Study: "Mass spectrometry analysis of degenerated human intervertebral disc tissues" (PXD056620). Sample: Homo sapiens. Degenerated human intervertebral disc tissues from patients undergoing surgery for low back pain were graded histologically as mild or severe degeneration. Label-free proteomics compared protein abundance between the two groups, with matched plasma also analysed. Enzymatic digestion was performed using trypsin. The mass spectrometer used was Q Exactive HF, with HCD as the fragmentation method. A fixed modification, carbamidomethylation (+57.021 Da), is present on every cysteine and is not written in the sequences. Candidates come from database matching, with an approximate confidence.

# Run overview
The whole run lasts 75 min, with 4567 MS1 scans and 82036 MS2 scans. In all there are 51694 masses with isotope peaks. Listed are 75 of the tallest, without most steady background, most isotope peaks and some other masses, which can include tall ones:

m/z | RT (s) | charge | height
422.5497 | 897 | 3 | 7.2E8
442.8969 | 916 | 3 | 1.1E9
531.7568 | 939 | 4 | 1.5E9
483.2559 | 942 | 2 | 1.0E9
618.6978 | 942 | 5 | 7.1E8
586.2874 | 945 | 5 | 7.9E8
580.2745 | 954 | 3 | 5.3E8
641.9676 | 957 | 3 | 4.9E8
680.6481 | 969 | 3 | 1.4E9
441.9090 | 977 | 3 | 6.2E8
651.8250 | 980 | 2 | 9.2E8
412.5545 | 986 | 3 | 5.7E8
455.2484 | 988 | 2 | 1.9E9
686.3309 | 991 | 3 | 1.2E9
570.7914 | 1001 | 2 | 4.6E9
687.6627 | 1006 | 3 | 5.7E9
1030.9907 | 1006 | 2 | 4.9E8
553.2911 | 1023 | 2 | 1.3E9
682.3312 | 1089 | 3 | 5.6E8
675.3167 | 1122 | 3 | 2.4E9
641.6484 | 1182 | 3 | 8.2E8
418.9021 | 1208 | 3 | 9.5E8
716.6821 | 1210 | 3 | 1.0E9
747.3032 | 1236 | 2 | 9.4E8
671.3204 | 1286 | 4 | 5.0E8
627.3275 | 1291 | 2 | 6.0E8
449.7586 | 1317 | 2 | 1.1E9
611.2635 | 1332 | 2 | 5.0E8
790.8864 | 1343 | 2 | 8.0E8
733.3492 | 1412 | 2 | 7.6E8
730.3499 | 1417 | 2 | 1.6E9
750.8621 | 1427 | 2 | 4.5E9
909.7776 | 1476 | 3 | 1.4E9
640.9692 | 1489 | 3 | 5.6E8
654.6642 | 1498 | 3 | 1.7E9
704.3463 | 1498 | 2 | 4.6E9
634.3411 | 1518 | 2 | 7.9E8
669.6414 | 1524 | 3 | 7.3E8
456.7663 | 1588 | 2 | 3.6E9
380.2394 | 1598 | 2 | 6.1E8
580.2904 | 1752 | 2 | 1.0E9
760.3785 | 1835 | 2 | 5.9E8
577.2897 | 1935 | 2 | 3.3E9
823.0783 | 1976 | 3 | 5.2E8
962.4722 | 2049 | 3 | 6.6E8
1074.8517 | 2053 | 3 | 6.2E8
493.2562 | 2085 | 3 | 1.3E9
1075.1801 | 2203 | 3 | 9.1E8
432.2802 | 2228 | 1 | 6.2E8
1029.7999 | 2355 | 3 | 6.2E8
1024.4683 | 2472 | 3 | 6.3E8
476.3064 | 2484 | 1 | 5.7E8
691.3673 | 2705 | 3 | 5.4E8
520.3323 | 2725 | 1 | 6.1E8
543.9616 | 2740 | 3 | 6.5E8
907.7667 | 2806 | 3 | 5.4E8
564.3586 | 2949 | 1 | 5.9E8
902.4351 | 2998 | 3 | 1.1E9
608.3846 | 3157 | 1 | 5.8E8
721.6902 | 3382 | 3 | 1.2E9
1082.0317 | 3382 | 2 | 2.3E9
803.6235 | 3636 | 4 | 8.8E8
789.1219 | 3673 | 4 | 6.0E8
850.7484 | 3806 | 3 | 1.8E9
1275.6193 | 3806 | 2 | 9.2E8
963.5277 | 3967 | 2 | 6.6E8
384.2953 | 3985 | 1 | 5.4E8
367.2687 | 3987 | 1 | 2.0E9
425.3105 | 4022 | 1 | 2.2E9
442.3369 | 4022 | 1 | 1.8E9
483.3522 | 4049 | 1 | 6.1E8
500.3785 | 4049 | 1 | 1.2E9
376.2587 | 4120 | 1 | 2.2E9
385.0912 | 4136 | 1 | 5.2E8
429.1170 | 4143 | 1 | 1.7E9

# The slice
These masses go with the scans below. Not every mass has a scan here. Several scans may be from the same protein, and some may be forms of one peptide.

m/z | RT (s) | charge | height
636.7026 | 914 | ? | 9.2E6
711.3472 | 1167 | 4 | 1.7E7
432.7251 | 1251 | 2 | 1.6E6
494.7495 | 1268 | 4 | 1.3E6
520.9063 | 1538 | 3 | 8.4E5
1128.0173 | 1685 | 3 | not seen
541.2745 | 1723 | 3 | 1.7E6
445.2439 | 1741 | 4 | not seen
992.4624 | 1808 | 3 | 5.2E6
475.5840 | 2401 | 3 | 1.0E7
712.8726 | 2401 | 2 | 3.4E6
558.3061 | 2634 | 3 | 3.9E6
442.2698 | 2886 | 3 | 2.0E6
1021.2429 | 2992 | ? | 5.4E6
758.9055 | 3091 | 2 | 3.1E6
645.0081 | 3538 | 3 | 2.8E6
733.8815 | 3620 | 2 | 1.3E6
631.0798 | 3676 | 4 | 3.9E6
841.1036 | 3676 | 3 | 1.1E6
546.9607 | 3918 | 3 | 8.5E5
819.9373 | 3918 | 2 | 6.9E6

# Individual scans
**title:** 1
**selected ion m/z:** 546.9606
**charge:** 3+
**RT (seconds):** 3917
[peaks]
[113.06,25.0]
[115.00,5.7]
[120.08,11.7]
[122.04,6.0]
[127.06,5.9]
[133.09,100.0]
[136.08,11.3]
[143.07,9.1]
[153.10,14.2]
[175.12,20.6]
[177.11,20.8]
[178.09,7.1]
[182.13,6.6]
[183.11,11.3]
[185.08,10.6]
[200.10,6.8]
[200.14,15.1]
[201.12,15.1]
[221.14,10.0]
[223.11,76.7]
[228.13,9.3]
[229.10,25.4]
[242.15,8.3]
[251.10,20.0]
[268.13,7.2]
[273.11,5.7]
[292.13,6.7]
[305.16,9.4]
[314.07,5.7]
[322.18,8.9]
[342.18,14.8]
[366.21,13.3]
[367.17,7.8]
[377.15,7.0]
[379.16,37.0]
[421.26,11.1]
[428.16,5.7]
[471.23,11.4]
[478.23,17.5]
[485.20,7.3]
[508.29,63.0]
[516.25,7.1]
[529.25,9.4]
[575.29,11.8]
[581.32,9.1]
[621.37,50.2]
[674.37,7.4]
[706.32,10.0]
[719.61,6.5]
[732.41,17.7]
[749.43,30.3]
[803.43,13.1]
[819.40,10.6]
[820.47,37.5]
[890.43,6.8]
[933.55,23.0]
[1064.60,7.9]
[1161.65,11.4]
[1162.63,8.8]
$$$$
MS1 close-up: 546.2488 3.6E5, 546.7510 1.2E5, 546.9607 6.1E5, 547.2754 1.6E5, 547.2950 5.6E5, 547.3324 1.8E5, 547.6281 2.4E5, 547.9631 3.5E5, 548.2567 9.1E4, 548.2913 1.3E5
Interpretation: SYQVPMLAQLSVFR (confidence 99%)
Source protein: Glia-derived nexin (SERPINE2, P07093)
Peaks accounted for: 175.12 (y1), 322.18 (y2), 421.26 (y3), 508.29 (y4), 621.37 (y5), 749.43 (y6), 820.47 (y7), 933.55 (y8), 1064.60 (y9), 1161.65 (y10), 581.32 (y10²⁺), 251.10 (b2), 379.16 (b3), 478.23 (b4), 575.29 (b5), 706.32 (b6), 819.40 (b7), 890.43 (b8), 305.16 (y2-NH3), 732.41 (y6-NH3), 366.21 (y6-H2O²⁺), 803.43 (y7-NH3), 223.11 (a2), 183.11 (int. LS-H2O), 200.10 (int. AQ), 200.14 (int. QV-CO), 201.12 (int. LS), 228.13 (int. QV), 229.10 (int. PM), 242.15 (int. QL), 292.13 (int. YQ), 342.18 (int. PML), 120.08 (F immonium), 136.08 (Y immonium)

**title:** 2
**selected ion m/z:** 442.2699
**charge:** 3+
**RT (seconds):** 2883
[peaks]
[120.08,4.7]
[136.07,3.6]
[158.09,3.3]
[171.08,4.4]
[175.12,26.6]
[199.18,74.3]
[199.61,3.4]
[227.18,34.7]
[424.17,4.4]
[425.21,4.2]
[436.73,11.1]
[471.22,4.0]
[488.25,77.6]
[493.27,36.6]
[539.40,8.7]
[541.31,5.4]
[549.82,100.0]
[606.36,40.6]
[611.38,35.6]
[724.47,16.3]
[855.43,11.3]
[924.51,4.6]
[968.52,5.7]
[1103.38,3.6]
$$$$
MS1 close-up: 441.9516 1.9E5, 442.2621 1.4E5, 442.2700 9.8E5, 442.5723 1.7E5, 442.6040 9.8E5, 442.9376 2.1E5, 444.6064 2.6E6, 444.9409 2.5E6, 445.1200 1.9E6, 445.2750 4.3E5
Interpretation: LLLILRDPSER (confidence 99%)
Source protein: Heparan sulfate glucosamine 3-O-sulfotransferase 1 (HS3ST1, O14792)
Peaks accounted for: 175.12 (y1), 488.25 (y4), 436.73 (y7²⁺), 493.27 (y8²⁺), 549.82 (y9²⁺), 606.36 (y10²⁺), 227.18 (b2), 158.09 (y1-NH3), 471.22 (y4-NH3), 855.43 (y7-NH3), 968.52 (y8-NH3), 541.31 (y9-NH3²⁺), 199.18 (a2)

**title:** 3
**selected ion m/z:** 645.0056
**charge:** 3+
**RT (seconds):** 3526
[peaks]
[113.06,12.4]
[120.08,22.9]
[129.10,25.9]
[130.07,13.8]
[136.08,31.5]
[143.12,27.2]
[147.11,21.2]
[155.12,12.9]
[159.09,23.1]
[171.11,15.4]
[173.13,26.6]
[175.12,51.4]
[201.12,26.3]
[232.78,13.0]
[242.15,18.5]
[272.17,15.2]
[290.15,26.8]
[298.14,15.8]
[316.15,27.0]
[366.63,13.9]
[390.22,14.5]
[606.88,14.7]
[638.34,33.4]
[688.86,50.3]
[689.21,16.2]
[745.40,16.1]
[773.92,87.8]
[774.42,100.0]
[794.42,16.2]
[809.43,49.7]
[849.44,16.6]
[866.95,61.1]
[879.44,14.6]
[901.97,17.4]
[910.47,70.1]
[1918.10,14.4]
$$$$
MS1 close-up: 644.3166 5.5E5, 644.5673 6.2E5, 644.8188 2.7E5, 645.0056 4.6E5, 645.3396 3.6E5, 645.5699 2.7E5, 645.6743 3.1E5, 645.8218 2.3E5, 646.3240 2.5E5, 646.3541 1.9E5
Interpretation: LSDAGITPLFLTRQ[Deamidated]EDR (confidence 85%)
Source protein: Collagen alpha-3(VI) chain (COL6A3, P12111)
Peaks accounted for: 175.12 (y1), 290.15 (y2), 638.34 (y10²⁺), 688.86 (y11²⁺), 745.40 (y12²⁺), 773.92 (y13²⁺), 809.43 (y14²⁺), 866.95 (y15²⁺), 910.47 (y16²⁺), 201.12 (b2), 316.15 (b3), 901.97 (y16-NH3²⁺), 298.14 (b3-H2O), 173.13 (a2), 143.12 (int. GI-CO), 171.11 (int. GI), 242.15 (int. AGI), 120.08 (F immonium), 774.42 (y13²⁺ 13C)

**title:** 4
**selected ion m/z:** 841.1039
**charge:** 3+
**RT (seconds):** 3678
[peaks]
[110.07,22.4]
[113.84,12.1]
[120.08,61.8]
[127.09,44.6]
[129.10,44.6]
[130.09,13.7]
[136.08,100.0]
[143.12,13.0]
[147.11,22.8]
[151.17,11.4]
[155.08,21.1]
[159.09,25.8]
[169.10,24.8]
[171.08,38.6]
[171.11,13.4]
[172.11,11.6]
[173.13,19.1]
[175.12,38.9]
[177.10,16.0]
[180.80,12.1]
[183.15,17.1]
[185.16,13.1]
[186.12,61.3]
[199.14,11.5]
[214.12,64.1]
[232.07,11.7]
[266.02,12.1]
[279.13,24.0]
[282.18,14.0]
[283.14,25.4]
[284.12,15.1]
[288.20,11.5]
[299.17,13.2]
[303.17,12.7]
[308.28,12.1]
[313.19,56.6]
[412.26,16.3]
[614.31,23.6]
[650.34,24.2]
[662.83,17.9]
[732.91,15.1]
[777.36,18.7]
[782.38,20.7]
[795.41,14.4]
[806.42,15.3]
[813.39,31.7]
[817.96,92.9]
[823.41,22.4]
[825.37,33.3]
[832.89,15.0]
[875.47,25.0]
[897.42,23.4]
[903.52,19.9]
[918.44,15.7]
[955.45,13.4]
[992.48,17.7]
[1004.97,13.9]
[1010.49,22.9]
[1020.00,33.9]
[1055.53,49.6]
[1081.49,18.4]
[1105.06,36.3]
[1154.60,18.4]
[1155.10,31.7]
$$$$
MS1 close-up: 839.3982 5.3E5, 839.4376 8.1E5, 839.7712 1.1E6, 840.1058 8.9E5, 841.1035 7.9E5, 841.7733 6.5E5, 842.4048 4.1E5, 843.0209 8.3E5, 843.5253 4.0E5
Interpretation: NVVVACEN[Deamidated]GLPVHLDQSIFRRP (confidence 90%)
Source protein: Angiogenin (ANG, P03950)
Peaks accounted for: 903.52 (y7), 732.91 (y12²⁺), 817.96 (y14²⁺), 875.47 (y15²⁺), 1020.00 (y17²⁺), 1055.53 (y18²⁺), 1105.06 (y19²⁺), 1154.60 (y20²⁺), 214.12 (b2), 313.19 (b3), 412.26 (b4), 186.12 (a2), 110.07 (H immonium), 120.08 (F immonium), 1155.10 (y20²⁺ 13C)

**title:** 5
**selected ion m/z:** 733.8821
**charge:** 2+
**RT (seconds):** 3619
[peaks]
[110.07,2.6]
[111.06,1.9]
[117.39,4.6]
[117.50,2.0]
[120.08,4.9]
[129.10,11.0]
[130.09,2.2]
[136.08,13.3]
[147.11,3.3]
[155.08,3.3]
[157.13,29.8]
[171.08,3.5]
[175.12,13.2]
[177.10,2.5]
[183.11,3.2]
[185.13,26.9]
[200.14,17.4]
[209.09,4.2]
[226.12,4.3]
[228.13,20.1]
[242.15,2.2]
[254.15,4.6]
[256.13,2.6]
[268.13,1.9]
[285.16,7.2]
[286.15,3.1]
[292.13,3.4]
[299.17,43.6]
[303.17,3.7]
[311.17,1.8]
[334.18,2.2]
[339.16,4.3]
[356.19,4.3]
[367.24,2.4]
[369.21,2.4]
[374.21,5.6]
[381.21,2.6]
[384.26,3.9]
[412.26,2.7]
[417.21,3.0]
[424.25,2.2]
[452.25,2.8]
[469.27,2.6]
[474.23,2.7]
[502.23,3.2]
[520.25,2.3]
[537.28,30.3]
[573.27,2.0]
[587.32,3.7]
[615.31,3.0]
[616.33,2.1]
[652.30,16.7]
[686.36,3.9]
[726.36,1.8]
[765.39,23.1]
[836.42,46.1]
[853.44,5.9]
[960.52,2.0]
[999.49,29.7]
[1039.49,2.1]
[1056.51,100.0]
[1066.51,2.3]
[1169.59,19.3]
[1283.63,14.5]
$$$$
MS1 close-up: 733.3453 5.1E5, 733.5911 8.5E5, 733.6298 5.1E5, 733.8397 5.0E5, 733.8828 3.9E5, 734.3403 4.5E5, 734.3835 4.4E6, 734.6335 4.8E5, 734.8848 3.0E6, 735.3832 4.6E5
Interpretation: no confident match

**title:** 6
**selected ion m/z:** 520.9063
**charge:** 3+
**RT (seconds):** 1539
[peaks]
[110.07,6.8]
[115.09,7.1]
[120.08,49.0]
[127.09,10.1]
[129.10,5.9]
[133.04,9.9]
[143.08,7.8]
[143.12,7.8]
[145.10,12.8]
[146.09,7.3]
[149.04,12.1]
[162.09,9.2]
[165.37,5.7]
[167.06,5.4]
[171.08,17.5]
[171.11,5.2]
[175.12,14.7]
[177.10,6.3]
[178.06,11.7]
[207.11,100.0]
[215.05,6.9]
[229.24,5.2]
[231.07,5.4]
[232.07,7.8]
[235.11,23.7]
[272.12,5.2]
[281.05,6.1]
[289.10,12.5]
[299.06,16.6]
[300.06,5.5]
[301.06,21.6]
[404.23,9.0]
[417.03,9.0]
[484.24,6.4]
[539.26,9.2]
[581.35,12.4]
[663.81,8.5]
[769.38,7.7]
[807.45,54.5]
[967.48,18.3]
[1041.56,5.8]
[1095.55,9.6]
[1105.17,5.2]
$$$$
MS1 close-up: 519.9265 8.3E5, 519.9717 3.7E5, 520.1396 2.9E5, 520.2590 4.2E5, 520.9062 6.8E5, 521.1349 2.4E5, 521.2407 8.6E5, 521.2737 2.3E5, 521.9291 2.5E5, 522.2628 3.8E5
Interpretation: SFACQCPEGHVLR (confidence 99%)
Source protein: Matrilin-2 (MATN2, O00339)
Peaks accounted for: 175.12 (y1), 581.35 (y5), 807.45 (y7), 404.23 (y7²⁺), 967.48 (y8), 484.24 (y8²⁺), 1095.55 (y9), 663.81 (y11²⁺), 235.11 (b2), 539.26 (y9-H2O²⁺), 207.11 (a2), 232.07 (int. AC), 289.10 (int. CQ), 110.07 (H immonium), 120.08 (F immonium), 133.04 (C(cam) immonium)

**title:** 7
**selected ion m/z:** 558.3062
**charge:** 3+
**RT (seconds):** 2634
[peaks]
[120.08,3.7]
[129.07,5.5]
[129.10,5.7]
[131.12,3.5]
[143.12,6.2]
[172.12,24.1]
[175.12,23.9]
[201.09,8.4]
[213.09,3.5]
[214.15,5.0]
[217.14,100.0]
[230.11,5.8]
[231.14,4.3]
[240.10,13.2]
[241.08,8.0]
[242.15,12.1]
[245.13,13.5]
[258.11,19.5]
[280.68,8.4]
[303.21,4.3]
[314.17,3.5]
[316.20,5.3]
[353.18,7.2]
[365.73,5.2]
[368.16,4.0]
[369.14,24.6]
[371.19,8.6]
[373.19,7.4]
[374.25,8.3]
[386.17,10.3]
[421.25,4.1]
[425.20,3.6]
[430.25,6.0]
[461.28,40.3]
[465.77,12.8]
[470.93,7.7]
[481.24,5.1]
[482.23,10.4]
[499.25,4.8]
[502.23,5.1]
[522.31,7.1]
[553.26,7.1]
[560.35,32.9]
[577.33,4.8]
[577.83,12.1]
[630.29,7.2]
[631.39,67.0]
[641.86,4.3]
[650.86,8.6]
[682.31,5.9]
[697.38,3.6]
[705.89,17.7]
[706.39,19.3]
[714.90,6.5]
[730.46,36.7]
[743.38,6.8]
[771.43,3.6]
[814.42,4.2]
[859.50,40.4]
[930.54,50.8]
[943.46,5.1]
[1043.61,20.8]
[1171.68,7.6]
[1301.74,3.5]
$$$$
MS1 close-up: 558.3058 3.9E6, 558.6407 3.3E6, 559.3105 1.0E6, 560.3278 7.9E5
Interpretation: MLQEQLAEVAVSAKR (confidence 99%)
Source protein: Collagen alpha-2(IX) chain (COL9A2, Q14055)
Peaks accounted for: 175.12 (y1), 303.21 (y2), 374.25 (y3), 461.28 (y4), 231.14 (y4²⁺), 560.35 (y5), 280.68 (y5²⁺), 631.39 (y6), 316.20 (y6²⁺), 730.46 (y7), 365.73 (y7²⁺), 859.50 (y8), 430.25 (y8²⁺), 930.54 (y9), 465.77 (y9²⁺), 1043.61 (y10), 522.31 (y10²⁺), 1171.68 (y11), 650.86 (y12²⁺), 714.90 (y13²⁺), 771.43 (y14²⁺), 245.13 (b2), 373.19 (b3), 502.23 (b4), 630.29 (b5), 743.38 (b6), 814.42 (b7), 943.46 (b8), 421.25 (y8-H2O²⁺), 577.33 (y11-H2O²⁺), 577.83 (y11-NH3²⁺), 641.86 (y12-H2O²⁺), 705.89 (y13-H2O²⁺), 706.39 (y13-NH3²⁺), 217.14 (a2), 201.09 (int. AE), 214.15 (int. LQ-CO), 230.11 (int. QE-CO), 240.10 (int. QE-H2O), 242.15 (int. LQ), 258.11 (int. QE), 314.17 (int. LAE), 353.18 (int. LQE-H2O), 368.16 (int. QEQ-H2O), 371.19 (int. LQE), 386.17 (int. QEQ), 499.25 (int. LQEQ)

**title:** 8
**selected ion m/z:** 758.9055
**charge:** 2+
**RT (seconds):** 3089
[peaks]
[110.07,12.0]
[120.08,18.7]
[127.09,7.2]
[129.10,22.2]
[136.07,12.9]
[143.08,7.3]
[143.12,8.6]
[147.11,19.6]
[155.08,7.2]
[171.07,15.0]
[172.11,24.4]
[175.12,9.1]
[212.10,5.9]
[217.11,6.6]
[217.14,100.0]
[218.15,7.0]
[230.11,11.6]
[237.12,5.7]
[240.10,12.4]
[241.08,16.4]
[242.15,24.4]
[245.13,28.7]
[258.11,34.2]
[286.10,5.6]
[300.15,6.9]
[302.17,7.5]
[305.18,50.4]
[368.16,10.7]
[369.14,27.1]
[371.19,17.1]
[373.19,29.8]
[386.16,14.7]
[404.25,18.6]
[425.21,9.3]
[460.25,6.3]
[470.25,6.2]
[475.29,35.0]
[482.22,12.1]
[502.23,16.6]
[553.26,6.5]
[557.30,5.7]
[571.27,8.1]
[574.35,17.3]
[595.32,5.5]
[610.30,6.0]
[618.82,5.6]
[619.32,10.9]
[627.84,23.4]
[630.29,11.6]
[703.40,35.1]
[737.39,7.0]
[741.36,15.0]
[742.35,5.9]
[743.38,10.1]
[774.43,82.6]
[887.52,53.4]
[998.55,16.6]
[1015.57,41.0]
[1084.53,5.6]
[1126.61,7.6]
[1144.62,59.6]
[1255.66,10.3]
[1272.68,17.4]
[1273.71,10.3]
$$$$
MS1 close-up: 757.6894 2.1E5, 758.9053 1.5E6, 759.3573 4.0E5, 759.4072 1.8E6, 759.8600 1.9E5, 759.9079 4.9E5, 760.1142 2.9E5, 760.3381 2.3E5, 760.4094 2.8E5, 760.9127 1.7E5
Relative to scan 7, this peptide measures about 156.10 Da lighter. Recurring here: scan 7's b2, b3, b4, b5 and b6. Moved by the same mass: scan 7's y2 to 147.11 (y1 here), y3 to 218.15 (y2 here), y4 to 305.18 (y3 here), y5 to 404.25 (y4 here), y6 to 475.29 (y5 here).
Interpretation: MLQEQLAEVAVSAK (confidence 99%)
Source protein: Collagen alpha-2(IX) chain (COL9A2, Q14055)
Peaks accounted for: 147.11 (y1), 218.15 (y2), 305.18 (y3), 404.25 (y4), 475.29 (y5), 574.35 (y6), 703.40 (y7), 774.43 (y8), 887.52 (y9), 1015.57 (y10), 1144.62 (y11), 1272.68 (y12), 245.13 (b2), 373.19 (b3), 502.23 (b4), 630.29 (b5), 743.38 (b6), 129.10 (y1-H2O), 998.55 (y10-NH3), 1126.61 (y11-H2O), 1255.66 (y12-NH3), 627.84 (y12-H2O²⁺), 217.14 (a2), 230.11 (int. QE-CO), 240.10 (int. QE-H2O), 242.15 (int. LQ), 258.11 (int. QE), 300.15 (int. AEV), 368.16 (int. QEQ-H2O), 371.19 (int. LQE), 386.16 (int. QEQ)

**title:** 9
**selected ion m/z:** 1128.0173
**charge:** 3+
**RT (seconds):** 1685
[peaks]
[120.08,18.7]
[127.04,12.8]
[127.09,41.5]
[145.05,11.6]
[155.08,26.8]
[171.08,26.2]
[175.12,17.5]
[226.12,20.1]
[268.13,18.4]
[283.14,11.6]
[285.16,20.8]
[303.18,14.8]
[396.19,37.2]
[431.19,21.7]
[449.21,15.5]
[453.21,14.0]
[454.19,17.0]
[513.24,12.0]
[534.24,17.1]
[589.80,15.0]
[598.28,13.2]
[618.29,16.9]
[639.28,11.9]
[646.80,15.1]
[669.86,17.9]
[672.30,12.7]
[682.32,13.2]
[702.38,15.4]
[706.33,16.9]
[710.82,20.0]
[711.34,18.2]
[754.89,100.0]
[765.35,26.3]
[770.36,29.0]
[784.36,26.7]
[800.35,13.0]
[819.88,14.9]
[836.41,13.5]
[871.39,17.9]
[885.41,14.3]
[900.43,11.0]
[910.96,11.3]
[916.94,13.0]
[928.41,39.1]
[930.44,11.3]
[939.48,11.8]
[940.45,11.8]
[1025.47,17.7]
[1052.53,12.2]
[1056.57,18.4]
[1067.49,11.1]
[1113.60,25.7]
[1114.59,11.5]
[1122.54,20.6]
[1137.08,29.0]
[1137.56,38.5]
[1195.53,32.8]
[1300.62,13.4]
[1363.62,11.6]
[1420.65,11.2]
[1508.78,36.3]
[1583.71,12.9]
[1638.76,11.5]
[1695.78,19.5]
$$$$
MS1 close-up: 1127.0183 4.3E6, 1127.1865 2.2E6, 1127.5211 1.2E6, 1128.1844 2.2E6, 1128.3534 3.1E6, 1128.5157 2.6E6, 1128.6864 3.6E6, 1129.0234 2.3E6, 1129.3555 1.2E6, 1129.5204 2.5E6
Interpretation: no confident match

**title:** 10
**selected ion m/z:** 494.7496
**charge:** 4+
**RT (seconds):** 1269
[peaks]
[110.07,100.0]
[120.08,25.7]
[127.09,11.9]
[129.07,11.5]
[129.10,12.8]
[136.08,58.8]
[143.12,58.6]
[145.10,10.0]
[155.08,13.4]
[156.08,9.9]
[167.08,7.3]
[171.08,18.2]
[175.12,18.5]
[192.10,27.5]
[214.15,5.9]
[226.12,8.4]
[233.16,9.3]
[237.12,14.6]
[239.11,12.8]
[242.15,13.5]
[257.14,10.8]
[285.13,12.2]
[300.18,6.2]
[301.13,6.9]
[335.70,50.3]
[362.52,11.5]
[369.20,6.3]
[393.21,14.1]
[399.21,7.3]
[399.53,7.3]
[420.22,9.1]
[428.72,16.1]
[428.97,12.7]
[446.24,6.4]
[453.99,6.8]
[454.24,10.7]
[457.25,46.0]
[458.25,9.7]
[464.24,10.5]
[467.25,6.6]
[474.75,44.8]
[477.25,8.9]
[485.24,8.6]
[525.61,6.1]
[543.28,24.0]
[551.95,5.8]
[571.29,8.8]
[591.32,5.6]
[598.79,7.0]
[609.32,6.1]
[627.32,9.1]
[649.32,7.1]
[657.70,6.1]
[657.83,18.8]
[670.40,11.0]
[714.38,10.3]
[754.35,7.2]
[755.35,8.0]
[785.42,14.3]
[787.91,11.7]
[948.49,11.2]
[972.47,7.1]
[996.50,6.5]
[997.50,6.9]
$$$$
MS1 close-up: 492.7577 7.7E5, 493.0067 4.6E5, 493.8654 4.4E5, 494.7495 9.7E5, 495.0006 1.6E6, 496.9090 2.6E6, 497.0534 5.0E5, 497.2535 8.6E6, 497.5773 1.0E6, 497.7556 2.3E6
Interpretation: YTHFLTQHYDAK[Methyl]PQGR (confidence 90%)
Source protein: Angiogenin (ANG, P03950)
Peaks accounted for: 175.12 (y1), 457.25 (y4), 300.18 (y5²⁺), 670.40 (y6), 335.70 (y6²⁺), 785.42 (y7), 393.21 (y7²⁺), 948.49 (y8), 474.75 (y8²⁺), 543.28 (y9²⁺), 362.52 (y9³⁺), 657.83 (y11²⁺), 714.38 (y12²⁺), 787.91 (y13²⁺), 525.61 (y13³⁺), 571.29 (y14³⁺), 428.72 (y14⁴⁺), 453.99 (y15⁴⁺), 598.79 (y10-NH3²⁺), 649.32 (y11-NH3²⁺), 237.12 (a2), 214.15 (int. AK[Methyl]), 226.12 (int. PQ), 239.11 (int. TH), 257.14 (int. HF-CO), 285.13 (int. HF), 301.13 (int. HY), 110.07 (H immonium), 120.08 (F immonium), 136.08 (Y immonium), 428.97 (y14⁴⁺ 13C), 454.24 (y15⁴⁺ 13C)

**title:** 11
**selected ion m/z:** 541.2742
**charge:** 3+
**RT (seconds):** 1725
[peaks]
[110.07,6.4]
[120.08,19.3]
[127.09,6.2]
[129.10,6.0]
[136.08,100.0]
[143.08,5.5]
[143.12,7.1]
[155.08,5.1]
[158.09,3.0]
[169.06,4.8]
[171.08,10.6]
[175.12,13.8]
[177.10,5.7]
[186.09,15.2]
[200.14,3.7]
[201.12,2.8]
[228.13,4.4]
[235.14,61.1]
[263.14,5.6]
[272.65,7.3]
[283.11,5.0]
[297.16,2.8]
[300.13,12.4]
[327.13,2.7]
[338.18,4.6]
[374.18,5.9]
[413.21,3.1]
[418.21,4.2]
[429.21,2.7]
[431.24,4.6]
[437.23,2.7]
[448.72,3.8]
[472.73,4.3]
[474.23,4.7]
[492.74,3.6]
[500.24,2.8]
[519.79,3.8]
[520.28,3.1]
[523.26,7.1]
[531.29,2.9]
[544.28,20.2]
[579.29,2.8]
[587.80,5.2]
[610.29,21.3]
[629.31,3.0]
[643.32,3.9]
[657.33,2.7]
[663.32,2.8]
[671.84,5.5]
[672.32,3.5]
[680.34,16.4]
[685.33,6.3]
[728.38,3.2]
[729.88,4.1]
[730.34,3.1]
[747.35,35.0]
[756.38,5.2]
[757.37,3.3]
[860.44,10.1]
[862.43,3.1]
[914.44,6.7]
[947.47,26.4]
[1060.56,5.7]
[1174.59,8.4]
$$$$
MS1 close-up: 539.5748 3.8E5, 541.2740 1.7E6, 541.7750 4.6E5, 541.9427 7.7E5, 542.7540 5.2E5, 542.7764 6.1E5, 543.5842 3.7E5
Interpretation: YVGQNLSIHSGQYR (confidence 99%)
Source protein: Peptidase inhibitor R3HDML (R3HDML, Q9H3Y0)
Peaks accounted for: 175.12 (y1), 338.18 (y2), 523.26 (y4), 610.29 (y5), 747.35 (y6), 374.18 (y6²⁺), 860.44 (y7), 947.47 (y8), 474.23 (y8²⁺), 1060.56 (y9), 1174.59 (y10), 587.80 (y10²⁺), 680.34 (y12²⁺), 729.88 (y13²⁺), 263.14 (b2), 158.09 (y1-NH3), 579.29 (y10-NH3²⁺), 643.32 (y11-NH3²⁺), 671.84 (y12-NH3²⁺), 657.33 (b6-H2O), 235.14 (a2), 186.09 (int. GQ), 200.14 (int. NL-CO), 201.12 (int. LS), 228.13 (int. NL), 300.13 (int. GQN), 413.21 (int. GQNL), 110.07 (H immonium), 136.08 (Y immonium)

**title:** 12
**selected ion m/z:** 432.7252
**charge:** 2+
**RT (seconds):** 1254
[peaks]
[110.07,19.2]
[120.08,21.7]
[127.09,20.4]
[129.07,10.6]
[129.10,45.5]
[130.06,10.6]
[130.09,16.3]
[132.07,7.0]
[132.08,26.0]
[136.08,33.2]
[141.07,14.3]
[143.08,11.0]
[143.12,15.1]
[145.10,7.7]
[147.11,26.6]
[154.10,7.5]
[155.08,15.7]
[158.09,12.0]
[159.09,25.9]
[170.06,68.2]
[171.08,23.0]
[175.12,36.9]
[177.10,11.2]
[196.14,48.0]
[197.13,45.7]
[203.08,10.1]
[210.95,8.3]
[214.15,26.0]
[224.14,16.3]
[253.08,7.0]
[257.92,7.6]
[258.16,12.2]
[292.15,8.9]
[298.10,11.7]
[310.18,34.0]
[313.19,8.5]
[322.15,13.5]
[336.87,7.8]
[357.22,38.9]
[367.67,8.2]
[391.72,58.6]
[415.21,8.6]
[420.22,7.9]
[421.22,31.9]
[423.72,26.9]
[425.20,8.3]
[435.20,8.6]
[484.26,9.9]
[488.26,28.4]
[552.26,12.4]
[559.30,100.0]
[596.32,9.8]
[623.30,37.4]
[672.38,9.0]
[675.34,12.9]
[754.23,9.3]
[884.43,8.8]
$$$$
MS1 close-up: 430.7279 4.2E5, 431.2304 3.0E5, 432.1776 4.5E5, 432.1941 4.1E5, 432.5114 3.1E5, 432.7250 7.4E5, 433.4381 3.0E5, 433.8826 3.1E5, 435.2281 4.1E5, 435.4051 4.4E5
Interpretation: QLAMVM[Oxidation]R (confidence 98%)
Source protein: Glia-derived nexin (SERPINE2, P07093)
Peaks accounted for: 175.12 (y1), 322.15 (y2), 421.22 (y3), 552.26 (y4), 623.30 (y5), 313.19 (b3), 158.09 (y1-NH3), 258.16 (y2-CH4SO), 357.22 (y3-CH4SO), 488.26 (y4-CH4SO), 559.30 (y5-CH4SO), 672.38 (y6-CH4SO), 224.14 (b2-H2O), 214.15 (a2), 423.72 (precursor-H2O²⁺)

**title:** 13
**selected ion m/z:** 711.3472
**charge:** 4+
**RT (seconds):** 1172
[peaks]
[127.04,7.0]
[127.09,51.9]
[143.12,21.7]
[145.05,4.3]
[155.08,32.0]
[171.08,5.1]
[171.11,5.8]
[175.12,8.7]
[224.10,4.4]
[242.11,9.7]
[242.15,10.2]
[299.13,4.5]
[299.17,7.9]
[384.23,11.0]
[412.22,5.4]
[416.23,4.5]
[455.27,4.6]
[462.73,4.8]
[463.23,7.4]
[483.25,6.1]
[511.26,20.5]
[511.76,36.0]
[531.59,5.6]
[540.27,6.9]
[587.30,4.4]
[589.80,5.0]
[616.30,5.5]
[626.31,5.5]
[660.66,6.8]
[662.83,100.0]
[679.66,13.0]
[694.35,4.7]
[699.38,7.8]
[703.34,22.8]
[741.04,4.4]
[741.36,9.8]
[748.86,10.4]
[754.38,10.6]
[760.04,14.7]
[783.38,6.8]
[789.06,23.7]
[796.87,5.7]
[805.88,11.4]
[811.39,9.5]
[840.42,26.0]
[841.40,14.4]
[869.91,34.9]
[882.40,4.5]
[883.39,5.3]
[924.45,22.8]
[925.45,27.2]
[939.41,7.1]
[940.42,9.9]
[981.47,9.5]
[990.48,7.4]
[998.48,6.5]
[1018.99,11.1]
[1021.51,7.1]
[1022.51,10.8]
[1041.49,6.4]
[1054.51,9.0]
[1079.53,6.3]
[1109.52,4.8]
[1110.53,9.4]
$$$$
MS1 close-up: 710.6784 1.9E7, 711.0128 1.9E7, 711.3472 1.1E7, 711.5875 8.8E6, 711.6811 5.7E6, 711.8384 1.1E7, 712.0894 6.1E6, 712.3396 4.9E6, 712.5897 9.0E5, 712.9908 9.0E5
Interpretation: GAP[Oxidation]GIP[Oxidation]GSP[Oxidation]GSRGDP[Oxidation]GIGVAGPP[Oxidation]GPSGPPGDK (confidence 35%)
Source protein: Collagen alpha-1(XXII) chain (COL22A1, Q8NFW1), if the peptide is right
Peaks accounted for: 416.23 (y4), 754.38 (y8), 811.39 (y9), 924.45 (y10), 462.73 (y10²⁺), 1021.51 (y11), 511.26 (y11²⁺), 242.11 (b3), 299.13 (b4), 412.22 (b5), 616.30 (y14-NH3²⁺), 1022.51 (y23-NH3²⁺), 224.10 (b3-H2O), 384.23 (a5)

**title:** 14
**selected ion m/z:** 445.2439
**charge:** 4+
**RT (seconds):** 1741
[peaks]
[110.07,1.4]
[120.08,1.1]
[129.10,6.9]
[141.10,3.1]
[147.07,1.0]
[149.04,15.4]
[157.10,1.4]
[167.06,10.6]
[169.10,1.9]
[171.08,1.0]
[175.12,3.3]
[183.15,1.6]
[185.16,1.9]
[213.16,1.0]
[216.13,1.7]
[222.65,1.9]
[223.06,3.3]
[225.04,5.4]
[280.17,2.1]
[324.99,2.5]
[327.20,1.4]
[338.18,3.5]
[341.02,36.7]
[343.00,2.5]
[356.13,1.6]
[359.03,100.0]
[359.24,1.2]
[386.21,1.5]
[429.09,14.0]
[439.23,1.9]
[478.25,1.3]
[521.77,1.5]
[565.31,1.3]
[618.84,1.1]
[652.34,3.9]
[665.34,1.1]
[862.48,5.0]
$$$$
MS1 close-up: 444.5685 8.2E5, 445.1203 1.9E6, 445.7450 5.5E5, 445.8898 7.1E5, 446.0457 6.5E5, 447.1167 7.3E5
Interpretation: VLVHTSVSPSPDN[Deamidated]LRR (confidence 90%)
Source protein: Chordin-like protein 2 (CHRDL2, Q6WN34)
Peaks accounted for: 175.12 (y1), 222.65 (y3²⁺), 280.17 (y4²⁺), 386.21 (y6²⁺), 478.25 (y8²⁺), 521.77 (y9²⁺), 665.34 (y12²⁺), 213.16 (b2), 185.16 (a2), 110.07 (H immonium)

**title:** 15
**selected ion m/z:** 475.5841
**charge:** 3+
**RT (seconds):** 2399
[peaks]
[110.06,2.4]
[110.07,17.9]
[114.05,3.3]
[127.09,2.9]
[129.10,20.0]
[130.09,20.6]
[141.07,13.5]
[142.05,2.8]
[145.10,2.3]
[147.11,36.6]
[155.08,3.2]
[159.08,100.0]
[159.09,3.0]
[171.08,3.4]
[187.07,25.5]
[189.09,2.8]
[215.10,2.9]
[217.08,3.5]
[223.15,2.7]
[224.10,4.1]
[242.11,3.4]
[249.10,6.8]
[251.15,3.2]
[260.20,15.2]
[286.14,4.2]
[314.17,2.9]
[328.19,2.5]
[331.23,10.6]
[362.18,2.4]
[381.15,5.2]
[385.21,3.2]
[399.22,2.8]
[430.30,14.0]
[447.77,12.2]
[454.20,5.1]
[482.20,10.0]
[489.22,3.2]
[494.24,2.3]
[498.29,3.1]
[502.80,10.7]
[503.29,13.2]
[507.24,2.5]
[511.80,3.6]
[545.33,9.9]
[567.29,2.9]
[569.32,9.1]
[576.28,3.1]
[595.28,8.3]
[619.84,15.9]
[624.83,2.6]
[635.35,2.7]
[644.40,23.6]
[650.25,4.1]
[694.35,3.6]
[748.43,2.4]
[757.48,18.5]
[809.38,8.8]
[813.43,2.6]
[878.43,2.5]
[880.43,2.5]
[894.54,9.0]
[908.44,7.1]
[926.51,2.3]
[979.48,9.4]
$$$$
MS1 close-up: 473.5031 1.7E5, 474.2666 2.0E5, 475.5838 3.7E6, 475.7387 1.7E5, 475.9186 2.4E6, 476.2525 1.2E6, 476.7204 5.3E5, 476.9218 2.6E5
Interpretation: DATDQHIVDVALK (confidence 99%)
Source protein: Collagen alpha-2(IX) chain (COL9A2, Q14055)
Peaks accounted for: 147.11 (y1), 260.20 (y2), 331.23 (y3), 430.30 (y4), 545.33 (y5), 644.40 (y6), 757.48 (y7), 894.54 (y8), 447.77 (y8²⁺), 511.80 (y9²⁺), 569.32 (y10²⁺), 619.84 (y11²⁺), 187.07 (b2), 129.10 (y1-H2O), 130.09 (y1-NH3), 502.80 (y9-H2O²⁺), 503.29 (y9-NH3²⁺), 650.25 (b6-H2O), 489.22 (b9-H2O²⁺), 159.08 (a2), 189.09 (int. TD-CO), 215.10 (int. VD), 217.08 (int. TD), 223.15 (int. HI-CO), 251.15 (int. HI), 286.14 (int. DVA), 314.17 (int. VDV), 328.19 (int. IVD), 381.15 (int. DQH), 385.21 (int. VDVA), 399.22 (int. DVAL), 482.20 (int. TDQH), 494.24 (int. DQHI), 110.07 (H immonium)

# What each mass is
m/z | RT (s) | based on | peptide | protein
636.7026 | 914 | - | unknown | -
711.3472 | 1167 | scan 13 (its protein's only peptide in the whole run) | GAP[Oxidation]GIP[Oxidation]GSP[Oxidation]GSRGDP[Oxidation]GIGVAGPP[Oxidation]GPSGPPGDK (only a guess) | COL22A1, if the peptide is right (rests on one peptide)
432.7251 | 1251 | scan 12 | QLAMVM[Oxidation]R | SERPINE2
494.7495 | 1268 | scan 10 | YTHFLTQHYDAK[Methyl]PQGR | ANG
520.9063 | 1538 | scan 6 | SFACQCPEGHVLR | MATN2
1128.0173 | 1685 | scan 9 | unknown | -
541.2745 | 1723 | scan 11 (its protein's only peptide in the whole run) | YVGQNLSIHSGQYR | R3HDML (rests on one peptide)
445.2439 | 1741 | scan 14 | VLVHTSVSPSPDN[Deamidated]LRR | CHRDL2
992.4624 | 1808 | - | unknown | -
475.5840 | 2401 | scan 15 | DATDQHIVDVALK | COL9A2
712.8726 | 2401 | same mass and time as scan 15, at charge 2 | DATDQHIVDVALK | COL9A2
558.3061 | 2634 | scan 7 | MLQEQLAEVAVSAKR | COL9A2
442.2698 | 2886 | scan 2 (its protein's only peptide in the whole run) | LLLILRDPSER | HS3ST1 (rests on one peptide)
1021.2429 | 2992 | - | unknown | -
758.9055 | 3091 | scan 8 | MLQEQLAEVAVSAK | COL9A2
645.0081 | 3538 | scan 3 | LSDAGITPLFLTRQ[Deamidated]EDR | COL6A3
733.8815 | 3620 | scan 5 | unknown | -
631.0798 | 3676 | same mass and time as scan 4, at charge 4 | NVVVACEN[Deamidated]GLPVHLDQSIFRRP | ANG
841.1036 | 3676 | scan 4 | NVVVACEN[Deamidated]GLPVHLDQSIFRRP | ANG
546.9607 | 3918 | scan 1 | SYQVPMLAQLSVFR | SERPINE2
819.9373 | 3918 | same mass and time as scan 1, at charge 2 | SYQVPMLAQLSVFR | SERPINE2

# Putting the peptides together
- Scans 1 and 12: 2 peptides of Glia-derived nexin (SERPINE2, P07093). These scans cover residues 76-82 and 214-227 of its 398 residues.
- Scans 4 and 10: 2 peptides of Angiogenin (ANG, P03950). These scans cover residues 30-45 and 126-147 of its 147 residues.
- Scans 7, 8 and 15: 3 peptides of Collagen alpha-2(IX) chain (COL9A2, Q14055). These scans cover residues 519-546 of its 689 residues.